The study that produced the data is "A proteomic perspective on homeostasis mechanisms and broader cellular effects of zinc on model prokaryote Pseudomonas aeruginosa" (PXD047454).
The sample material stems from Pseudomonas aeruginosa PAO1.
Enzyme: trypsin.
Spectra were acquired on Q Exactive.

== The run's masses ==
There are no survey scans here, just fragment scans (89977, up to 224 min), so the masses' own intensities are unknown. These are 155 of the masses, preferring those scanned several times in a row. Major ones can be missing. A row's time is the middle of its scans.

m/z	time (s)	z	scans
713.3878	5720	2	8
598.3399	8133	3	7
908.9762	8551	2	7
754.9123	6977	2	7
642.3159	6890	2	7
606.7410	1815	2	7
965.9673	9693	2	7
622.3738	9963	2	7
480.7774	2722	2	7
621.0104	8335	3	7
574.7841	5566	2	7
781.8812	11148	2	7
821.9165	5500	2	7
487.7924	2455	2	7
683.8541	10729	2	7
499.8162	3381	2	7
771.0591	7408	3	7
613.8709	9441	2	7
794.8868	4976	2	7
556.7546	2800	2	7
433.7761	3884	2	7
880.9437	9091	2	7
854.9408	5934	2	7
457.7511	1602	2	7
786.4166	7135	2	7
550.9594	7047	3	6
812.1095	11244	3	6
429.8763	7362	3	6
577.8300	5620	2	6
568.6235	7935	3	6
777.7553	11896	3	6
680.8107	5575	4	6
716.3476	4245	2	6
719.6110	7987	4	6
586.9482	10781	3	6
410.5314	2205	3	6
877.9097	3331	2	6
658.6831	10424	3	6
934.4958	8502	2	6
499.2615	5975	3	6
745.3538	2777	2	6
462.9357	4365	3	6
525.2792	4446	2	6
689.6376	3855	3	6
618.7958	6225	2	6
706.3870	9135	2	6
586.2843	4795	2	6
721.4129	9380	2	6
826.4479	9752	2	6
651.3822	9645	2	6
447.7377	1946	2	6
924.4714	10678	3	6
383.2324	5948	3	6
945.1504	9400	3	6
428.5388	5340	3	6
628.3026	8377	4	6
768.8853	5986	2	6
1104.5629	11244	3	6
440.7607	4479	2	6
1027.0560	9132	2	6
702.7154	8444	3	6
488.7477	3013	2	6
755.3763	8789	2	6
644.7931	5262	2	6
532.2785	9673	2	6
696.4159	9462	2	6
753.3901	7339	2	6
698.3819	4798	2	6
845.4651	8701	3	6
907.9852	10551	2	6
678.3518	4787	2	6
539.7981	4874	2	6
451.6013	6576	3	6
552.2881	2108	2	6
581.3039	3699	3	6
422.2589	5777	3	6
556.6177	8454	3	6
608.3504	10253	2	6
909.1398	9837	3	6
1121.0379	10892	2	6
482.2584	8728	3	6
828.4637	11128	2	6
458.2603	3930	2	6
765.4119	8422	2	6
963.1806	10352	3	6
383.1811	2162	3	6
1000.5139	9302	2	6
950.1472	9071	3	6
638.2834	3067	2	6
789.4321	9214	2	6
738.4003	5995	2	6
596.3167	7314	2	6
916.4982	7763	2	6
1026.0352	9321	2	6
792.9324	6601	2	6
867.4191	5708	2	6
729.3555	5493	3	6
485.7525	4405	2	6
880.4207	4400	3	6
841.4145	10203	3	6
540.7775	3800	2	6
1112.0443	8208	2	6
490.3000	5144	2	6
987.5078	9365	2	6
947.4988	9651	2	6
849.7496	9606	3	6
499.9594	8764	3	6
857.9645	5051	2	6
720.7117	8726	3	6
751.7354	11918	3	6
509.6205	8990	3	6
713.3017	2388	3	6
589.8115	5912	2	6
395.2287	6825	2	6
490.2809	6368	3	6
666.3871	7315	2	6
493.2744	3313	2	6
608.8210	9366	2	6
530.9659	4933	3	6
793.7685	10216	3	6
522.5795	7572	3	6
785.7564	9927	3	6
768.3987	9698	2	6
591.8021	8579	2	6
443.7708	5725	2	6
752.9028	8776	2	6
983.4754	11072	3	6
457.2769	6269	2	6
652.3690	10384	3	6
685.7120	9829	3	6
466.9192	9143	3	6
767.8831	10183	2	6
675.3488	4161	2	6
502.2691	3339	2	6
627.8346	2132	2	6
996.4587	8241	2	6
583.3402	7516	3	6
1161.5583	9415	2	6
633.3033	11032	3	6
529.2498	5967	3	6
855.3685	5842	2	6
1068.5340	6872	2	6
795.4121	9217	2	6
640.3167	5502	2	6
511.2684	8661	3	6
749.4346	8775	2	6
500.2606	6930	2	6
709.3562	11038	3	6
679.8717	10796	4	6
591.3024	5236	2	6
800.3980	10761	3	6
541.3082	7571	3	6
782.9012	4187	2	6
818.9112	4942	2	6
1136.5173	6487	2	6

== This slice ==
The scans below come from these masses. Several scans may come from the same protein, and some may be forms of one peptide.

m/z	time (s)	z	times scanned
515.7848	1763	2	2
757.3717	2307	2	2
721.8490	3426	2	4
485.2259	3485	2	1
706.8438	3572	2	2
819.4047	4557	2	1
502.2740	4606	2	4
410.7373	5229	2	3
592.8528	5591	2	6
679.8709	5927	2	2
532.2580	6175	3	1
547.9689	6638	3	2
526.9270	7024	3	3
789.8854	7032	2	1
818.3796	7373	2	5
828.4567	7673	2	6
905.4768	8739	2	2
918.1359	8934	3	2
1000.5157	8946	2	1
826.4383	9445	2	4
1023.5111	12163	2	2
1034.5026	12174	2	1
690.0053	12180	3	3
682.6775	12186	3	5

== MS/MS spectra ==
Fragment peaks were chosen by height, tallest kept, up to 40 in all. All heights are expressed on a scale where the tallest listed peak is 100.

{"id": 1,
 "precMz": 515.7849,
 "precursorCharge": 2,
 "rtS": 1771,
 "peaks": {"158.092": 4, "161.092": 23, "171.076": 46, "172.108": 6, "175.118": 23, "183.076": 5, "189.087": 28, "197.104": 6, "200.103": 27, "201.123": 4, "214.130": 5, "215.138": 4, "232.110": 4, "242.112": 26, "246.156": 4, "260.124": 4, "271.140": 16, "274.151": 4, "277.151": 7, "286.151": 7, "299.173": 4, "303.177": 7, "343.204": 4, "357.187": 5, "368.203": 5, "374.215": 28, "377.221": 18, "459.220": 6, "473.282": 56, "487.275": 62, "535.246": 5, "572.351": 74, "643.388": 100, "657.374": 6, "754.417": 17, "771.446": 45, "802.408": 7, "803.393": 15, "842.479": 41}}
Candidates, best first:
1) STAQAVVAQR, 0.99
Fragment annotation: y6 643.388, y5 572.351, y4 473.282, b2-H2O 171.076, y7 771.446, y8 842.479, y3 374.215, b2 189.087, int. AQ 200.103, b3-H2O 242.112, y1 175.118, a2 161.092, y7-NH3 754.417, int. AQA 271.140, y2-NH3 286.151, y2 303.177, int. AQ-CO 172.108, b5 459.220, y3-NH3 357.187, int. QAV 299.173, y1-NH3 158.092, b3 260.124

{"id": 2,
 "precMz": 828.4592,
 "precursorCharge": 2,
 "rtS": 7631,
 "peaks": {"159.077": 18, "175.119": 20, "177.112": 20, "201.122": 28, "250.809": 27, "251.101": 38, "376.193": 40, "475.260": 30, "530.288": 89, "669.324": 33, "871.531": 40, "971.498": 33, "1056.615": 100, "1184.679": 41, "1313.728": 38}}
Candidates, best first:
1) SALAEQGQALLVVSGGR, 0.99
Fragment annotation: y11 1056.615, y12 1184.679, y9 871.531, y4 376.193, y13 1313.728, y5 475.260, y1 175.119, b2 159.077

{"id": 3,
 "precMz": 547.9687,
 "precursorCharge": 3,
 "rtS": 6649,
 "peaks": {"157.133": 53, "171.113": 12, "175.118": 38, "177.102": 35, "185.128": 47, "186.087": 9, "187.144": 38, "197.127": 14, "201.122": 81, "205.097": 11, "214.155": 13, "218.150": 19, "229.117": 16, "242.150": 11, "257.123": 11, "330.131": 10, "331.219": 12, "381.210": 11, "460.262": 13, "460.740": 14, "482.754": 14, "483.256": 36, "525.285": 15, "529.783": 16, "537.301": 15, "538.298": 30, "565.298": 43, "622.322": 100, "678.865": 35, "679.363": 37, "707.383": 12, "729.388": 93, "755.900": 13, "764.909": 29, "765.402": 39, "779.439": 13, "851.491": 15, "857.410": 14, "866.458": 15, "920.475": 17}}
Candidates, best first:
1) LATLNAALAVEDERR, 0.99
Fragment annotation: y11 2+ 622.322, y13 2+ 729.388, int. VE-CO 201.122, a2 157.133, b2 185.128, y10 2+ 565.298, y1 175.118, y12 2+ isotope 679.363, y12 2+ 678.865, y14 2+ 764.909, int. VE 229.117, y9 2+ 529.783, y7-NH3 857.410, y14-H2O 2+ 755.900, y3 460.262, int. AV 171.113, y2 331.219, int. NAA 257.123, int. NA 186.087

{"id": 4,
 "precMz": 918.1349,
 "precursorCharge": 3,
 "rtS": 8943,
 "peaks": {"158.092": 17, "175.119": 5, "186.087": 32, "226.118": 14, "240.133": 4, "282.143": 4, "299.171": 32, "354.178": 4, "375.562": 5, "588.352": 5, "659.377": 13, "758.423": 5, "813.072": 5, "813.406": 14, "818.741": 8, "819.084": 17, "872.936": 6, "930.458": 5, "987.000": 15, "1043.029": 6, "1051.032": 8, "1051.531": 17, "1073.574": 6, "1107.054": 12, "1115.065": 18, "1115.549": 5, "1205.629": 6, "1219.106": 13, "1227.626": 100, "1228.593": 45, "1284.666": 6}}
Candidates, best first:
1) NALPQQQLDDDRATLQSAQAALSAAR, 0.90
Fragment annotation: y23 2+ 1227.626, b3 299.171, b2 186.087, y21 2+ 1115.065, y20 2+ isotope 1051.531, a2 158.092, y19 2+ 987.000, int. PQ 226.118, y7 659.377, y23-NH3 2+ 1219.106, y20 2+ 1051.032, y17 2+ 872.936, y11 1073.574, y1 175.119, y18 2+ 930.458, y6 588.352, int. PQQ 354.178, b3-NH3 282.143

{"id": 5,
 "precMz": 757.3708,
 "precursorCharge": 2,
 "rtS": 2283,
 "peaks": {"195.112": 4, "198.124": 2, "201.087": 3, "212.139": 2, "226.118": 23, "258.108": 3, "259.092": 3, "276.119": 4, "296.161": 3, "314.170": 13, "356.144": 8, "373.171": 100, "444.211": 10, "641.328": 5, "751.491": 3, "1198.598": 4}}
Candidates, best first: no confident match

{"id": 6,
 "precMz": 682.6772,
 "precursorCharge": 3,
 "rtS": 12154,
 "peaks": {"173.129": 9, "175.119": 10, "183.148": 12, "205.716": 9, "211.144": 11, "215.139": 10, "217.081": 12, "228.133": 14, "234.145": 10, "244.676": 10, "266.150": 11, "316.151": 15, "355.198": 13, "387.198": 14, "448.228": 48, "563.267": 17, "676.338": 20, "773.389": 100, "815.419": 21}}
Candidates, best first:
1) SPVAFLEALSEEPLDWSR, 0.90
Fragment annotation: y6 773.389, y3 448.228, b8 815.419, y5 676.338, y4 563.267, y6 2+ 387.198, b4 355.198, int. PL-CO 183.148, int. SE 217.081, int. PL 211.144, b3-H2O 266.150, y1 175.119

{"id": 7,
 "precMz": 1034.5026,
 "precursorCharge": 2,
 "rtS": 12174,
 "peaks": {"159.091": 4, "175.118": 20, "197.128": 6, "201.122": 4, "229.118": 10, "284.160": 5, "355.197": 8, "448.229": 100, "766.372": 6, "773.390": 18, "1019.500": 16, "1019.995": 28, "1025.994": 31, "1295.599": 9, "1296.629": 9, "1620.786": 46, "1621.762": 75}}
Candidates, best first:
1) SPVAFLEALSEEPLDWSR + a sodium ion in place of a proton (+21.982 Da) (site open), 0.40
2) something unlisted, 0.60
Fragment annotation: y3 448.229, b15 1620.786, prec-NH3 2+ 1025.994, y1 175.118, y6 773.390, int. LD 229.118, b12 1295.599, b4 355.197, b7 766.372, int. PV 197.128, b3 284.160, int. LS 201.122, imm(W) 159.091

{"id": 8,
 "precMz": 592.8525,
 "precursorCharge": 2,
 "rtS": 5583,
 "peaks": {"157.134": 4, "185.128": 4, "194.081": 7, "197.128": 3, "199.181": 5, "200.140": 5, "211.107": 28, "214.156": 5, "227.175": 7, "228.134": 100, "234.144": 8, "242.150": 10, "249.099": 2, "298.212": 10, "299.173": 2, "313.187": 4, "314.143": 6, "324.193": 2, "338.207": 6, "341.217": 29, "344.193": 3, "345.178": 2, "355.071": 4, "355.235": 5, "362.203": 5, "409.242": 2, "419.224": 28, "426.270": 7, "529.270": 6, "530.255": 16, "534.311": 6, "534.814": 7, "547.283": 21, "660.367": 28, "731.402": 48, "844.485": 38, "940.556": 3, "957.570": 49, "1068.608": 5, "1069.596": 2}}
Candidates, best first:
1) VQLLAIQGQSK, 0.99
Fragment annotation: b2 228.134, y9 957.570, y7 731.402, y8 844.485, b3 341.217, y6 660.367, b2-NH3 211.107, y4 419.224, y5 547.283, y5-NH3 530.255, int. QL 242.150, int. LLA 298.212, y2 234.144, y10-H2O 2+ isotope 534.814, int. LL 227.175, int. QLLA 426.270, y5-H2O 529.270, y10-H2O 2+ 534.311, int. QGQ 314.143, y10-NH3 1068.608, int. QL-CO 214.156, a2 200.140, int. LL-CO 199.181, y3 362.203, int. QLL 355.235, int. AIQ 313.187, int. LA 185.128, int. LA-CO 157.134, y3-H2O 344.193, y3-NH3 345.178, b3-NH3 324.193, int. IQG 299.173

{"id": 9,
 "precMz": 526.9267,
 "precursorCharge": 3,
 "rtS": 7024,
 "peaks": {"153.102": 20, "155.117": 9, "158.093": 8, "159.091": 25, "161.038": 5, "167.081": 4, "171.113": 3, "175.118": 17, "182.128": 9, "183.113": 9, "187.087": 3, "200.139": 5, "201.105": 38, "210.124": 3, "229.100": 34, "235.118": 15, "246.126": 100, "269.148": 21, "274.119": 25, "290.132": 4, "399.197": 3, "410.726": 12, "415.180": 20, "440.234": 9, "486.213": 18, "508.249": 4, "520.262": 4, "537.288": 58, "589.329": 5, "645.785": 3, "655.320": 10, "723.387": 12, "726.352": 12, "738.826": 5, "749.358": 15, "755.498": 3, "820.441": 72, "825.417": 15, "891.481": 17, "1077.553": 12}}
Candidates, best first:
1) C[+57.0215]LPMWAPSVPHQR, 0.99
Fragment annotation: a2 246.126, y7 820.441, y4 537.288, int. PM-CO 201.105, int. PM 229.100, imm(W) 159.091, b2 274.119, y4 2+ 269.148, int. PMW 415.180, int. PMWA 486.213, y1 175.118, y8 891.481, int. PH 235.118, y7 2+ 410.726, y9 1077.553, y6 723.387, y3 440.234, y1-NH3 158.093, y4-NH3 520.262

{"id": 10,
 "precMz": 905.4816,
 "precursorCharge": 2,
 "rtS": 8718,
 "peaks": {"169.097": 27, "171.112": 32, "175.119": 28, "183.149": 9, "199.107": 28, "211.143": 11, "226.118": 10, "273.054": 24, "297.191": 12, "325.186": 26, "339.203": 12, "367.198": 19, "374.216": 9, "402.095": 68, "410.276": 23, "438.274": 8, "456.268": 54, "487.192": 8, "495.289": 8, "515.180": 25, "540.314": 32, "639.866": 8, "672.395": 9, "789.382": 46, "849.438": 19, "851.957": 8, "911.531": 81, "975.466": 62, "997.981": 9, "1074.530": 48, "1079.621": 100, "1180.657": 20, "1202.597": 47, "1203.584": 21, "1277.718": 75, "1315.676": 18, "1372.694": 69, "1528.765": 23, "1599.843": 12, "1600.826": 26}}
Candidates, best first:
1) LPAGVGLQVWGSAAEQAR, 0.99
Fragment annotation: y13 1372.694, y9 975.466, y10 1074.530, y11 1202.597, y8 789.382, y1 175.119, int. PAGV 325.186, y15 1528.765, a5 410.276, y12 1315.676, b4 339.203, y16 1599.843, b2 211.143, int. PAG 226.118, y3 374.216, a2 183.149, b6 495.289, b5 438.274

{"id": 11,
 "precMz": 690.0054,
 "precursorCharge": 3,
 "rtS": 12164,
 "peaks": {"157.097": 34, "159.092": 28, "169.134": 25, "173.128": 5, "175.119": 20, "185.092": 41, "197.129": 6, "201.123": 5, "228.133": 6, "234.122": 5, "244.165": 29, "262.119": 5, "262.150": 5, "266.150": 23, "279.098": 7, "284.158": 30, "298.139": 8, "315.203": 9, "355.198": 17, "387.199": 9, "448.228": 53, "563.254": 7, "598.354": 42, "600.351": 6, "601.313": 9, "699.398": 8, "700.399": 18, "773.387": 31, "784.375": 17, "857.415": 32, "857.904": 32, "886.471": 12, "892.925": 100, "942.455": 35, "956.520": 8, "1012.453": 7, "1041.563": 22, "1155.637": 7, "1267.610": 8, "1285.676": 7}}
Candidates, best first:
1) SPVAFLEALSEEPLDWSR with a sodium ion in place of a proton (+21.982 Da) (unlocalised), 0.40
2) something unlisted, 0.60
Fragment annotation: y15 2+ 892.925, y3 448.228, b2 185.092, y16 2+ 942.455, a2 157.097, y14 2+ 857.415, y6 773.387, b3 284.158, imm(W) 159.092, int. PV-CO 169.134, b3-H2O 266.150, y1 175.119, b4 355.198, y6 2+ 387.199, y4 563.254, int. PV 197.129, int. LS 201.123, y2 262.150, int. LS-CO 173.128

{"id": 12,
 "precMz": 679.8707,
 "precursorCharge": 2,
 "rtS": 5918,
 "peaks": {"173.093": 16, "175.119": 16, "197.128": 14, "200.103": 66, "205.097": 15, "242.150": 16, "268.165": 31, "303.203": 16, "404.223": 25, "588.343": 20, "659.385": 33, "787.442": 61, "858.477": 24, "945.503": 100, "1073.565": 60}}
Relative to scan 4, the neutral mass is about 1393.66 Da lighter. Shared peaks include scan 4's y1, y6, y7 and y11.
Candidates, best first:
1) ATLQSAQAALSAAR, 0.99
Fragment annotation: y10 945.503, int. AQ 200.103, y8 787.442, y11 1073.565, y7 659.385, b3-H2O 268.165, y4 404.223, y9 858.477, y6 588.343, y1 175.119, int. LQ 242.150, b2 173.093

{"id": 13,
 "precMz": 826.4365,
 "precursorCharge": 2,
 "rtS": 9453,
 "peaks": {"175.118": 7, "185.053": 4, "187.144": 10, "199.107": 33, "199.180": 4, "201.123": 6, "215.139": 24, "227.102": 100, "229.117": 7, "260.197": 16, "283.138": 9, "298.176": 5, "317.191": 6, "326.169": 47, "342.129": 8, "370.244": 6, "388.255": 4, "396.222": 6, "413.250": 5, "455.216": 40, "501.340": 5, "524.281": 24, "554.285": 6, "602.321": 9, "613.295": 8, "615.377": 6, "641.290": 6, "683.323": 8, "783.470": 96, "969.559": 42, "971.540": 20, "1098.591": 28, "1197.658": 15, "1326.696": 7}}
Candidates, best first:
1) LDPEVEWPANLQIK, 0.99
Fragment annotation: int. PE 227.102, y7 783.470, b3 326.169, y8 969.559, b4 455.216, int. PE-CO 199.107, y9 1098.591, int. PANLQ 524.281, y2 260.197, y10 1197.658, int. PAN 283.138, b6 683.323, int. DPE 342.129, b2 229.117, y11 1326.696, int. PANL 396.222, int. PEVEW 641.290, a2 201.123, y5 615.377, y3-H2O 370.244, b5 554.285, a3 298.176, y4 501.340, y3 388.255

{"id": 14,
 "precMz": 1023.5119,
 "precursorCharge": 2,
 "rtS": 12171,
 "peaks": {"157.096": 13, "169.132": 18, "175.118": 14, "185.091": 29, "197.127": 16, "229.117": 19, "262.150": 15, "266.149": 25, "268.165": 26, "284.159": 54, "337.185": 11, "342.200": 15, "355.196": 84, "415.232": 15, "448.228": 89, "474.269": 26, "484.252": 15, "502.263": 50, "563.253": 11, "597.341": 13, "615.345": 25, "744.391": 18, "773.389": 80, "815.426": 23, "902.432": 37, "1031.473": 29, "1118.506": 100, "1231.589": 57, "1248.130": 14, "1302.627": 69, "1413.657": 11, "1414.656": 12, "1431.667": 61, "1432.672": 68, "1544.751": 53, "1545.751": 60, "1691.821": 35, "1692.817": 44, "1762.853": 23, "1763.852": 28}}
The same neutral mass as scan 6, at another charge and at about the same time. The peaks in common include scan 6's b4, b8, y1, y3 and y6.
Candidates, best first:
1) SPVAFLEALSEEPLDWSR, 0.99
Fragment annotation: y9 1118.506, y3 448.228, b4 355.196, y6 773.389, y11 1302.627, y12 isotope 1432.672, y12 1431.667, y13 isotope 1545.751, y10 1231.589, b3 284.159, y13 1544.751, b5 502.263, y14 isotope 1692.817, y7 902.432, y14 1691.821, y8 1031.473, b2 185.091, y15 isotope 1763.852, a5 474.269, int. PVA 268.165, b6 615.345, b3-H2O 266.149, y15 1762.853, b8 815.426, int. LD 229.117, b7 744.391, int. PV-CO 169.132, int. PV 197.127, y2 262.150, int. PVAF 415.232, b5-H2O 484.252, y1 175.118, a2 157.096, b6-H2O 597.341, y12-H2O isotope 1414.656, y4 563.253, b4-H2O 337.185, y12-H2O 1413.657

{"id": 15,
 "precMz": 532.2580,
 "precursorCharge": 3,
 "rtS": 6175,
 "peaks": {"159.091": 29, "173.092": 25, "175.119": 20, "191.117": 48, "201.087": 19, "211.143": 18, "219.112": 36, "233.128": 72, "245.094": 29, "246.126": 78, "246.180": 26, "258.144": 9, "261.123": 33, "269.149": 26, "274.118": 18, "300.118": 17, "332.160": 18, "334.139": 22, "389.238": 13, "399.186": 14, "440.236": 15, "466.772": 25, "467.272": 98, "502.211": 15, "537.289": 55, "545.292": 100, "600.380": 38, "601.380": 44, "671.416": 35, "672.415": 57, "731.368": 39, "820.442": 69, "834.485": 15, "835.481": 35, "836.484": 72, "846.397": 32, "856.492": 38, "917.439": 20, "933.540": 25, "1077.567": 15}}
Relative to scan 9, the neutral mass is about 15.99 Da heavier. Shared peaks include that scan's b2, y1, y3, y4, y4 2+, y7 and y9.
Candidates, best first:
1) C[+57.0215]LPM[+15.9949]WAPSVPHQR, 0.99
Fragment annotation: a2 246.126, y7 820.442, y4 537.289, imm(W) 159.091, y4 2+ 269.149, y1 175.119, b2 274.118, int. PM[+15.9949]WA 502.211, y3 440.236, y9 1077.567

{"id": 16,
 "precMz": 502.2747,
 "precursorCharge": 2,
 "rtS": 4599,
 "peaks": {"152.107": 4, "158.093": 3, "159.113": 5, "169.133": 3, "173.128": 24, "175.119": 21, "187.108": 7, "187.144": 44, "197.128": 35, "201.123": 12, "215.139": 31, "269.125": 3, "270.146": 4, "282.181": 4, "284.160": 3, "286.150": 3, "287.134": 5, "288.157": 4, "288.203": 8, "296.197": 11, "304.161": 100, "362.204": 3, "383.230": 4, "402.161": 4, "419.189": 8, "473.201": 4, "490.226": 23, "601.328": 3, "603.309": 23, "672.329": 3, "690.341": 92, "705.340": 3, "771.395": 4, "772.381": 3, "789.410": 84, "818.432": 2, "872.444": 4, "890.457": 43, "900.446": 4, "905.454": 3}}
Candidates, best first:
1) ITVSLADER, 0.99
Fragment annotation: y2 304.161, y6 690.341, y7 789.410, a2 187.144, y8 890.457, b2-H2O 197.128, b2 215.139, int. TV-CO 173.128, y4 490.226, y5 603.309, y1 175.119, int. TV 201.123, b3-H2O 296.197, y3 419.189, int. VS 187.108, int. VS-CO 159.113, y2-NH3 287.134, b4-H2O 383.230, int. TVS-H2O 270.146, y7-H2O 771.395, int. TVS 288.157, y3-NH3 402.161, y4-NH3 473.201, y8-H2O 872.444, y2-H2O 286.150, y6-H2O 672.329, y1-NH3 158.093, y7-NH3 772.381

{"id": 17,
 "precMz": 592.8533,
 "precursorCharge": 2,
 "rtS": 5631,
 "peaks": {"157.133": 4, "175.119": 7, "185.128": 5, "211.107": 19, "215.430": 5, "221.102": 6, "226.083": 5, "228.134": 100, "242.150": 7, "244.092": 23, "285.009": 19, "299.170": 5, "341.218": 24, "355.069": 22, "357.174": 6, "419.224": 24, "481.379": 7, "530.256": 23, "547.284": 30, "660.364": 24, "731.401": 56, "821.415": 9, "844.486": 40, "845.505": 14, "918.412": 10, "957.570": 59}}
The same precursor as scan 8. Recurring here: scan 8's b2, b3, y4, y5, y6, y7, y8 and y9.
Candidates, best first:
1) VQLLAIQGQSK, 0.99
Fragment annotation: b2 228.134, y9 957.570, y7 731.401, y8 844.486, y5 547.284, y4 419.224, y6 660.364, b3 341.218, y5-NH3 530.256, b2-NH3 211.107, int. QL 242.150, int. IQG 299.170, int. LA 185.128, int. LA-CO 157.133

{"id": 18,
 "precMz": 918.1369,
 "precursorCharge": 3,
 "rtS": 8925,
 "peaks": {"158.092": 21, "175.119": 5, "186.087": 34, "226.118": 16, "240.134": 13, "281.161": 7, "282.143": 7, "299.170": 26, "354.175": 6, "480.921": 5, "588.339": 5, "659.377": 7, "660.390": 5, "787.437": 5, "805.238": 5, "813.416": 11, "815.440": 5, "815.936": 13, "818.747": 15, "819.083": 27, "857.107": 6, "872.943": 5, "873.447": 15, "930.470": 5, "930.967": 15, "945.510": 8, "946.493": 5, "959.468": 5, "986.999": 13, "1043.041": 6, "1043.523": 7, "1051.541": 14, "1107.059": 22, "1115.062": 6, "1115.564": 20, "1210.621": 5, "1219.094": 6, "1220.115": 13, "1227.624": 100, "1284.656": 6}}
Same precursor as scan 4 and at about the same time. The peaks in common include that scan's y1, y6, y7, y17 2+, y18 2+, y19 2+, y21 2+ and y23 2+.
Candidates, best first:
1) NALPQQQLDDDRATLQSAQAALSAAR, 0.90
Fragment annotation: y23 2+ 1227.624, b2 186.087, y23 3+ isotope 819.083, b3 299.170, a2 158.092, int. PQ 226.118, y23 3+ 818.747, y19 2+ 986.999, y10 945.510, b3-H2O 281.161, b3-NH3 282.143, y7 659.377, int. PQQ 354.175, y23-NH3 2+ 1219.094, y21 2+ 1115.062, y17 2+ 872.943, y8 787.437, y1 175.119, y16 2+ 815.440, y18 2+ 930.470, y6 588.339

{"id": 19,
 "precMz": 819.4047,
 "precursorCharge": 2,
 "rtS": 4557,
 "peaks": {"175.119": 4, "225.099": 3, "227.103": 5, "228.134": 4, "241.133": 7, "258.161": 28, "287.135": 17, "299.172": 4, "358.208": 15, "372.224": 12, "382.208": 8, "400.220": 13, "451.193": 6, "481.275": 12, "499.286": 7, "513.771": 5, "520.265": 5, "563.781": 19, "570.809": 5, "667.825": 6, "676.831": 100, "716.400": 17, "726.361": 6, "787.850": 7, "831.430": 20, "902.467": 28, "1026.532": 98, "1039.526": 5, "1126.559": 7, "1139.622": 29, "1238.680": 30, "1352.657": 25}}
Candidates, best first:
1) WVPESHADSNAGLVR, 0.99
Fragment annotation: y13 2+ 676.831, y9 902.467, a2 258.161, y13 1352.657, y8 831.430, y11 2+ 563.781, y7 716.400, y11 1126.559, y13-H2O 2+ 667.825, int. PESH 451.193, y14 2+ 726.361, y10 1039.526, int. PE 227.103, y10 2+ 520.265, y1 175.119, int. SH 225.099
Probable second peptide in the scan: TAGGIVLPGSAAEKPNR (2+), giving b4 287.135, b5 400.220, b6 499.286, y10 1026.532, y11 1139.622, y12 1238.680

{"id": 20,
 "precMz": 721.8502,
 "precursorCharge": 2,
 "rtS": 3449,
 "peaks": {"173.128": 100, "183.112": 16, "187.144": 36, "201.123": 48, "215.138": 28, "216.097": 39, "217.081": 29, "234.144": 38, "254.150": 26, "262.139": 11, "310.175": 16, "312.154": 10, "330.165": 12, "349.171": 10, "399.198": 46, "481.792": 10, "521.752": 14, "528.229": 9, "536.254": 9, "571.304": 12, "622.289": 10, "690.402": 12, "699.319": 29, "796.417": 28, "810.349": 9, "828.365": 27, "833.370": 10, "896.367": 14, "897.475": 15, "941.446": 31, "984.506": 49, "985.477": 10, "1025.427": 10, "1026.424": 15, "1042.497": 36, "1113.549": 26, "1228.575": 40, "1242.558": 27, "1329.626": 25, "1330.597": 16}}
Candidates, best first:
1) LTDESTGQSTLYK, 0.90
Fragment annotation: y9 984.506, y11 1228.575, a2 187.144, y7 796.417, b2 215.138, y10 1113.549, y12 1329.626, y2 310.175, y8 897.475, b3 330.165, b3-H2O 312.154, b5-H2O 528.229

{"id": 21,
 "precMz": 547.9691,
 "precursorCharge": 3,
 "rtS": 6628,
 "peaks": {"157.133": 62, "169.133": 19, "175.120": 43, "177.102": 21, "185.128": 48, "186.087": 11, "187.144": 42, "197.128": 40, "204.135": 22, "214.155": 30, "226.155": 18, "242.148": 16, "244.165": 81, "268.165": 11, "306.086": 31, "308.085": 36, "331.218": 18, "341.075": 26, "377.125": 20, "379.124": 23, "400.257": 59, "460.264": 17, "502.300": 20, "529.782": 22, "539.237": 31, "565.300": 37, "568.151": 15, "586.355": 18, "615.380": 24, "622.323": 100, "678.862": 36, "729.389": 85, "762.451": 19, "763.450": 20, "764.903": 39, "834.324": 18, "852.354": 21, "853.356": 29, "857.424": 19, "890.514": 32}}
Same precursor as scan 3 and at about the same time. The peaks in common include that scan's y2, y3, y9 2+, y10 2+, y11 2+, y12 2+, y13 2+ and y14 2+.
Candidates, best first:
1) LATLNAALAVEDERR, 0.99
Fragment annotation: y11 2+ 622.323, y13 2+ 729.389, a2 157.133, b2 185.128, y1 175.120, y14 2+ 764.903, y10 2+ 565.300, y12 2+ 678.862, y9 2+ 529.782, y7-NH3 857.424, y2 331.218, y3 460.264, b3-H2O 268.165, int. NA 186.087
Probable second peptide in the scan: TTGAFIVIDR (2+), giving y4 502.300, y5 615.380, y6 762.451, y8 890.514

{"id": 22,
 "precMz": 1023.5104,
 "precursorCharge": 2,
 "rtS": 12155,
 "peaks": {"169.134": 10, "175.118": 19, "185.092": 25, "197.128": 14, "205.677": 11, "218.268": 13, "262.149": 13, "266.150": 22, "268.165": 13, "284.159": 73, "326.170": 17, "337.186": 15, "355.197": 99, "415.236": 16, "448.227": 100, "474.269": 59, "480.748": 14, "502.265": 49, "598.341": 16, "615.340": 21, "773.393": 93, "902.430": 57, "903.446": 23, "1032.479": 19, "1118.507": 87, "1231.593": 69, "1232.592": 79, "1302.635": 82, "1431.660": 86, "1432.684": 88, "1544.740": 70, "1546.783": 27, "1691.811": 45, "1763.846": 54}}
The same precursor as scan 14 and at about the same time. Recurring here: scan 14's y6, y7, y9, y10, y11, y12, y13 and y14.
Candidates, best first:
1) SPVAFLEALSEEPLDWSR, 0.99
Fragment annotation: y3 448.227, b4 355.197, y6 773.393, y9 1118.507, y12 1431.660, y11 1302.635, y10 isotope 1232.592, b3 284.159, y13 1544.740, y10 1231.593, a5 474.269, y7 902.430, b5 502.265, y14 1691.811, b2 185.092, b3-H2O 266.150, b6 615.340, y1 175.118, int. PLD 326.170, b4-H2O 337.186, int. PV 197.128, y2 262.149, int. PVA 268.165, int. PV-CO 169.134

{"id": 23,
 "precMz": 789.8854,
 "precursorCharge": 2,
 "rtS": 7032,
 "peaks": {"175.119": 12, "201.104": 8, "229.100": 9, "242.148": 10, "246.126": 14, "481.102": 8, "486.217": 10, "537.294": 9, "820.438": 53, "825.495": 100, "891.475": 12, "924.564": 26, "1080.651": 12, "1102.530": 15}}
The same neutral mass as scan 9, in a different charge state and at about the same time. Shared peaks include scan 9's y1, y4, y7 and y8.
Candidates, best first:
1) C[+57.0215]LPMWAPSVPHQR, 0.90
Fragment annotation: y7 820.438, a2 246.126, y8 891.475, y1 175.119, int. PMWA 486.217, y4 537.294

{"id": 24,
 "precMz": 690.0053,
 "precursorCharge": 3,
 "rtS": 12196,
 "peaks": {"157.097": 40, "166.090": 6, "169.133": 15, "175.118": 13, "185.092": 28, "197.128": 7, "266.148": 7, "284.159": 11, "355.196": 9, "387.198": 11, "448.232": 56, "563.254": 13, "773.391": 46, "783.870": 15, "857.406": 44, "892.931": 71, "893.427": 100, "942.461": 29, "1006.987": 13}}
Candidates, best first:
1) SPVAFLEALSEEPLDWSR, carrying a sodium ion in place of a proton (+21.982 Da) at an undetermined site, 0.40
2) something unlisted, 0.60
Fragment annotation: y15 2+ isotope 893.427, y15 2+ 892.931, y3 448.232, y6 773.391, y14 2+ 857.406, a2 157.097, y16 2+ 942.461, b2 185.092, y13 2+ 783.870, int. PV-CO 169.133, y4 563.254, y1 175.118, b3 284.159, y6 2+ 387.198, b4 355.196, b3-H2O 266.148, int. PV 197.128

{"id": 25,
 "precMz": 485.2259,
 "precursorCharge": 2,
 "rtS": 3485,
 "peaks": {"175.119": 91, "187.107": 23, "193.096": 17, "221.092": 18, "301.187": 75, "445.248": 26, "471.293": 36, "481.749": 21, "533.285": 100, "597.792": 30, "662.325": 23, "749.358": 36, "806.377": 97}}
Candidates, best first:
1) GYALTC[+57.0215]ER, 0.40
2) something unlisted, 0.60
Fragment annotation: y1 175.119, y6 749.358, b2 221.092, a2 193.096

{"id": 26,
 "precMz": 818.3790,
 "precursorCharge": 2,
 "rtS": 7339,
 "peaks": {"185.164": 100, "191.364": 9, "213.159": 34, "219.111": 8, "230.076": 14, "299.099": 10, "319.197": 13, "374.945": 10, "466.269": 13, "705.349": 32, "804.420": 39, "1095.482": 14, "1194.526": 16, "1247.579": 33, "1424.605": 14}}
Candidates, best first:
1) VINDSFDSEYFATK, 0.90
Fragment annotation: a2 185.164, b2 213.159, y10 1194.526, int. ND 230.076, y4 466.269, y3 319.197, int. FA 219.111

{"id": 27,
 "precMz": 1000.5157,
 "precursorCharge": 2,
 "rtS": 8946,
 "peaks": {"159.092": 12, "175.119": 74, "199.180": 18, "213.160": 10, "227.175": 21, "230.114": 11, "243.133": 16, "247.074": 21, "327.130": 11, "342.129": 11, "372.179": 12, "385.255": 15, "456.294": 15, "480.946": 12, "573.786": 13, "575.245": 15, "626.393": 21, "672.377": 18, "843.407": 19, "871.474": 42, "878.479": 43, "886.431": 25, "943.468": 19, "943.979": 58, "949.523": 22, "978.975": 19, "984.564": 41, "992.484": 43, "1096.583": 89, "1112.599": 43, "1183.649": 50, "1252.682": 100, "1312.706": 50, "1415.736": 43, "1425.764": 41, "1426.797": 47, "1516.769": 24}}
Candidates, best first:
1) MDTQVLEAQLAQAQAQVR, 0.99
Fragment annotation: y1 175.119, y11 1183.649, y12 1312.706, y10 1112.599, y8 871.474, y9 984.564, y13 1425.764, b2 247.074, y6 672.377, b5 575.245
Probable second peptide in the scan: ILEETYGVFAHDAVAPLR (2+), giving b2 227.175, y3 385.255, y4 456.294, y6 626.393, y8 878.479, y9 949.523, y10 1096.583, y12 1252.682, y13 1415.736

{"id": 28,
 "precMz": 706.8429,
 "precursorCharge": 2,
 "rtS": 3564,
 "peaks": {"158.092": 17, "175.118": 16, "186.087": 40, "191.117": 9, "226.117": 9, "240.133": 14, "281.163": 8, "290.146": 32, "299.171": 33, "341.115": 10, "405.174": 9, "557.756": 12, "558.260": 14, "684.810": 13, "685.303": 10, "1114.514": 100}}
Against scan 4, the neutral mass is about 1339.71 Da lighter. The peaks in common include scan 4's b2, b3 and y1. Moved by the same mass, divided by the ion's charge: that scan's y23 2+ to 557.756 (y9 2+ here).
Candidates, best first:
1) NALPQQQLDDDR, 0.90
Fragment annotation: y9 1114.514, b2 186.087, b3 299.171, y2 290.146, a2 158.092, y1 175.118, y9 2+ isotope 558.260, y9 2+ 557.756, y3 405.174, int. PQ 226.117, b3-H2O 281.163

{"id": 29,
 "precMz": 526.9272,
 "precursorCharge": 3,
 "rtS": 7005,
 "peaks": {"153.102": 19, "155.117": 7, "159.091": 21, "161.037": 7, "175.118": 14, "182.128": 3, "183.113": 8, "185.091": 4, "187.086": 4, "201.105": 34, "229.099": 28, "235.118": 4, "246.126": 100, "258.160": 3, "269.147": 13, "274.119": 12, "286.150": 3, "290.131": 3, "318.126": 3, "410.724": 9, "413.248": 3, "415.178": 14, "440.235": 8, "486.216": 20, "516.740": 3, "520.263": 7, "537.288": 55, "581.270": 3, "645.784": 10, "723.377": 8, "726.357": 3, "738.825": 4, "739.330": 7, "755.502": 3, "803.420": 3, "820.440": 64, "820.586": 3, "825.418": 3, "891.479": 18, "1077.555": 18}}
Same precursor as scan 9 and at about the same time. Shared peaks include scan 9's y1, y3, y4, y4 2+, y7, y7 2+, y8 and y9.
Candidates, best first:
1) C[+57.0215]LPMWAPSVPHQR, 0.99
Fragment annotation: a2 246.126, y7 820.440, y4 537.288, int. PM-CO 201.105, int. PM 229.099, imm(W) 159.091, int. PMWA 486.216, y8 891.479, y9 1077.555, y1 175.118, int. PMW 415.178, y4 2+ 269.147, b2 274.119, y7 2+ 410.724, y3 440.235, y4-NH3 520.263, int. PS 185.091, int. PH 235.118, y2-NH3 286.150, int. MW 318.126, y7-NH3 803.420, int. MW-CO 290.131

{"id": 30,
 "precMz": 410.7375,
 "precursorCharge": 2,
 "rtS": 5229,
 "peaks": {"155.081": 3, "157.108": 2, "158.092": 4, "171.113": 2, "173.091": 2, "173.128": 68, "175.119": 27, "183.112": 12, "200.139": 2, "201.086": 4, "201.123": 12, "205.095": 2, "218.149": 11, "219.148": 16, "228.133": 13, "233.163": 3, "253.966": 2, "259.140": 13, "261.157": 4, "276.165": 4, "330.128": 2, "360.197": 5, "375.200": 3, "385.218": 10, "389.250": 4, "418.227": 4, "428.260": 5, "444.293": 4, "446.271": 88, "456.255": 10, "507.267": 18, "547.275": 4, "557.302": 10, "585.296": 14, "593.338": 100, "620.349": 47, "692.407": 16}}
Candidates, best first:
1) GAVFGLTR, 0.99
Fragment annotation: y5 593.338, y4 446.271, y1 175.119, y6 692.407, b3 228.133, y2-NH3 259.140, y4-H2O 428.260, y3 389.250, y1-NH3 158.092, y2 276.165, b4 375.200, int. FG 205.095, y1-H2O 157.108, int. AV 171.113, a3 200.139

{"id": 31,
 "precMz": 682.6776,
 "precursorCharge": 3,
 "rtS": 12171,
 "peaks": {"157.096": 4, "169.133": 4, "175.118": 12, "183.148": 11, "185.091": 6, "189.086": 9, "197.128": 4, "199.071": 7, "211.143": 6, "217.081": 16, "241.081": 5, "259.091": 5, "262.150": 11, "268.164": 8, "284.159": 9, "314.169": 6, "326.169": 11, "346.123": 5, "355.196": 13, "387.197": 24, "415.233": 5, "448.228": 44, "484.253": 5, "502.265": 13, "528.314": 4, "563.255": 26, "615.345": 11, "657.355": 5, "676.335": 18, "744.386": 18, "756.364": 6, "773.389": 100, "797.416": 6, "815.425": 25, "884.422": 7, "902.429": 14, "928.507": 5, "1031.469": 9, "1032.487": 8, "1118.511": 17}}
The same precursor as scan 6 and at about the same time. Recurring here: that scan's b4, b8, y1, y3, y4, y5, y6 and y6 2+.
Candidates, best first:
1) SPVAFLEALSEEPLDWSR, 0.99
Fragment annotation: y6 773.389, y3 448.228, y4 563.255, b8 815.425, y6 2+ 387.197, b7 744.386, y5 676.335, y9 1118.511, int. SE 217.081, y7 902.429, b4 355.196, b5 502.265, y1 175.118, b6 615.345, int. PLD 326.169, int. PL-CO 183.148, y2 262.150, int. SE-CO 189.086, y8 1031.469, b3 284.159, int. PVA 268.164, int. SE-H2O 199.071, y7-H2O 884.422, b8-H2O 797.416, b2 185.091, int. LEA 314.169, int. PL 211.143, y6-NH3 756.364, int. SEE 346.123, b9 928.507, int. EE-H2O 241.081, int. EE 259.091, int. PVAF 415.233, int. PVAFLE 657.355, b5-H2O 484.253, int. PV 197.128, a2 157.096, int. PV-CO 169.133, int. PVAFL 528.314

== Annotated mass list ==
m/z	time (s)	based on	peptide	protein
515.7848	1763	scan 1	STAQAVVAQR	Multidrug resistance protein MdtA-like alpha-helical hairpin domain-containing protein (Q9HTV8)
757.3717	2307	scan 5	unknown	-
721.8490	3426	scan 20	LTDESTGQSTLYK	(S)-ureidoglycine aminohydrolase cupin domain-containing protein (Q9I1F7)
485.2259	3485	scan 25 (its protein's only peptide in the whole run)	GYALTC[+57.0215]ER (only a guess)	Fimbrial-type adhesion domain-containing protein (Q9I620), if the peptide is right (rests on one peptide)
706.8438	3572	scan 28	NALPQQQLDDDR	Multidrug resistance protein MdtA-like alpha-helical hairpin domain-containing protein (Q9HTV8)
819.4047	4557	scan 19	WVPESHADSNAGLVR	pgl
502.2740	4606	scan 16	ITVSLADER	pgl
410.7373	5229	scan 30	GAVFGLTR	Uncharacterized protein (A0A3M5EJ87)
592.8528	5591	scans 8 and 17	VQLLAIQGQSK	pgl
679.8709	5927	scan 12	ATLQSAQAALSAAR	Multidrug resistance protein MdtA-like alpha-helical hairpin domain-containing protein (Q9HTV8)
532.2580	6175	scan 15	C[+57.0215]LPM[+15.9949]WAPSVPHQR	pgl
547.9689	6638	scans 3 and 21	LATLNAALAVEDERR	pgl
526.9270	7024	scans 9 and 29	C[+57.0215]LPMWAPSVPHQR	pgl
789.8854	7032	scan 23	C[+57.0215]LPMWAPSVPHQR	pgl
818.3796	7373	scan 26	VINDSFDSEYFATK	Uncharacterized protein (A0A3M5EJ87)
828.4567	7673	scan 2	SALAEQGQALLVVSGGR	pgl
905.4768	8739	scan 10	LPAGVGLQVWGSAAEQAR	pgl
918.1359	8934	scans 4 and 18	NALPQQQLDDDRATLQSAQAALSAAR	Multidrug resistance protein MdtA-like alpha-helical hairpin domain-containing protein (Q9HTV8)
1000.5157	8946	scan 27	MDTQVLEAQLAQAQAQVR	Multidrug resistance protein MdtA-like alpha-helical hairpin domain-containing protein (Q9HTV8)
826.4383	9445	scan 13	LDPEVEWPANLQIK	Multidrug resistance protein MdtA-like alpha-helical hairpin domain-containing protein (Q9HTV8)
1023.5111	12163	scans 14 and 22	SPVAFLEALSEEPLDWSR	pgl
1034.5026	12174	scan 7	SPVAFLEALSEEPLDWSR + a sodium ion in place of a proton (+21.982 Da) (site open) (only a guess)	pgl, if the peptide is right
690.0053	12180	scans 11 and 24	SPVAFLEALSEEPLDWSR, carrying a sodium ion in place of a proton (+21.982 Da) at an undetermined site (only a guess)	pgl, if the peptide is right
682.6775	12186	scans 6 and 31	SPVAFLEALSEEPLDWSR	pgl

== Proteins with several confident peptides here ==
- Scans 1, 4, 12, 13, 18, 27 and 28: 6 peptides of Multidrug resistance protein MdtA-like alpha-helical hairpin domain-containing protein (PA5232, Q9HTV8). These scans cover residues 80-97, 118-127, 148-173 and 341-354 of its 357 residues.
- Scans 2, 3, 6, 8, 9, 10, 14, 15, 16, 17, 19, 21, 22, 23, 29 and 31: 8 peptides of 6-phosphogluconolactonase (pgl, Q9X2N2). These scans cover residues 8-25, 37-95, 171-183 and 196-221 of its 238 residues. Scans 7, 11 and 24 may belong here too.
- Scans 26 and 30: 2 peptides of Uncharacterized protein (ALP65_01774, A0A3M5EJ87). These scans cover residues 189-202 and 229-236 of its 553 residues.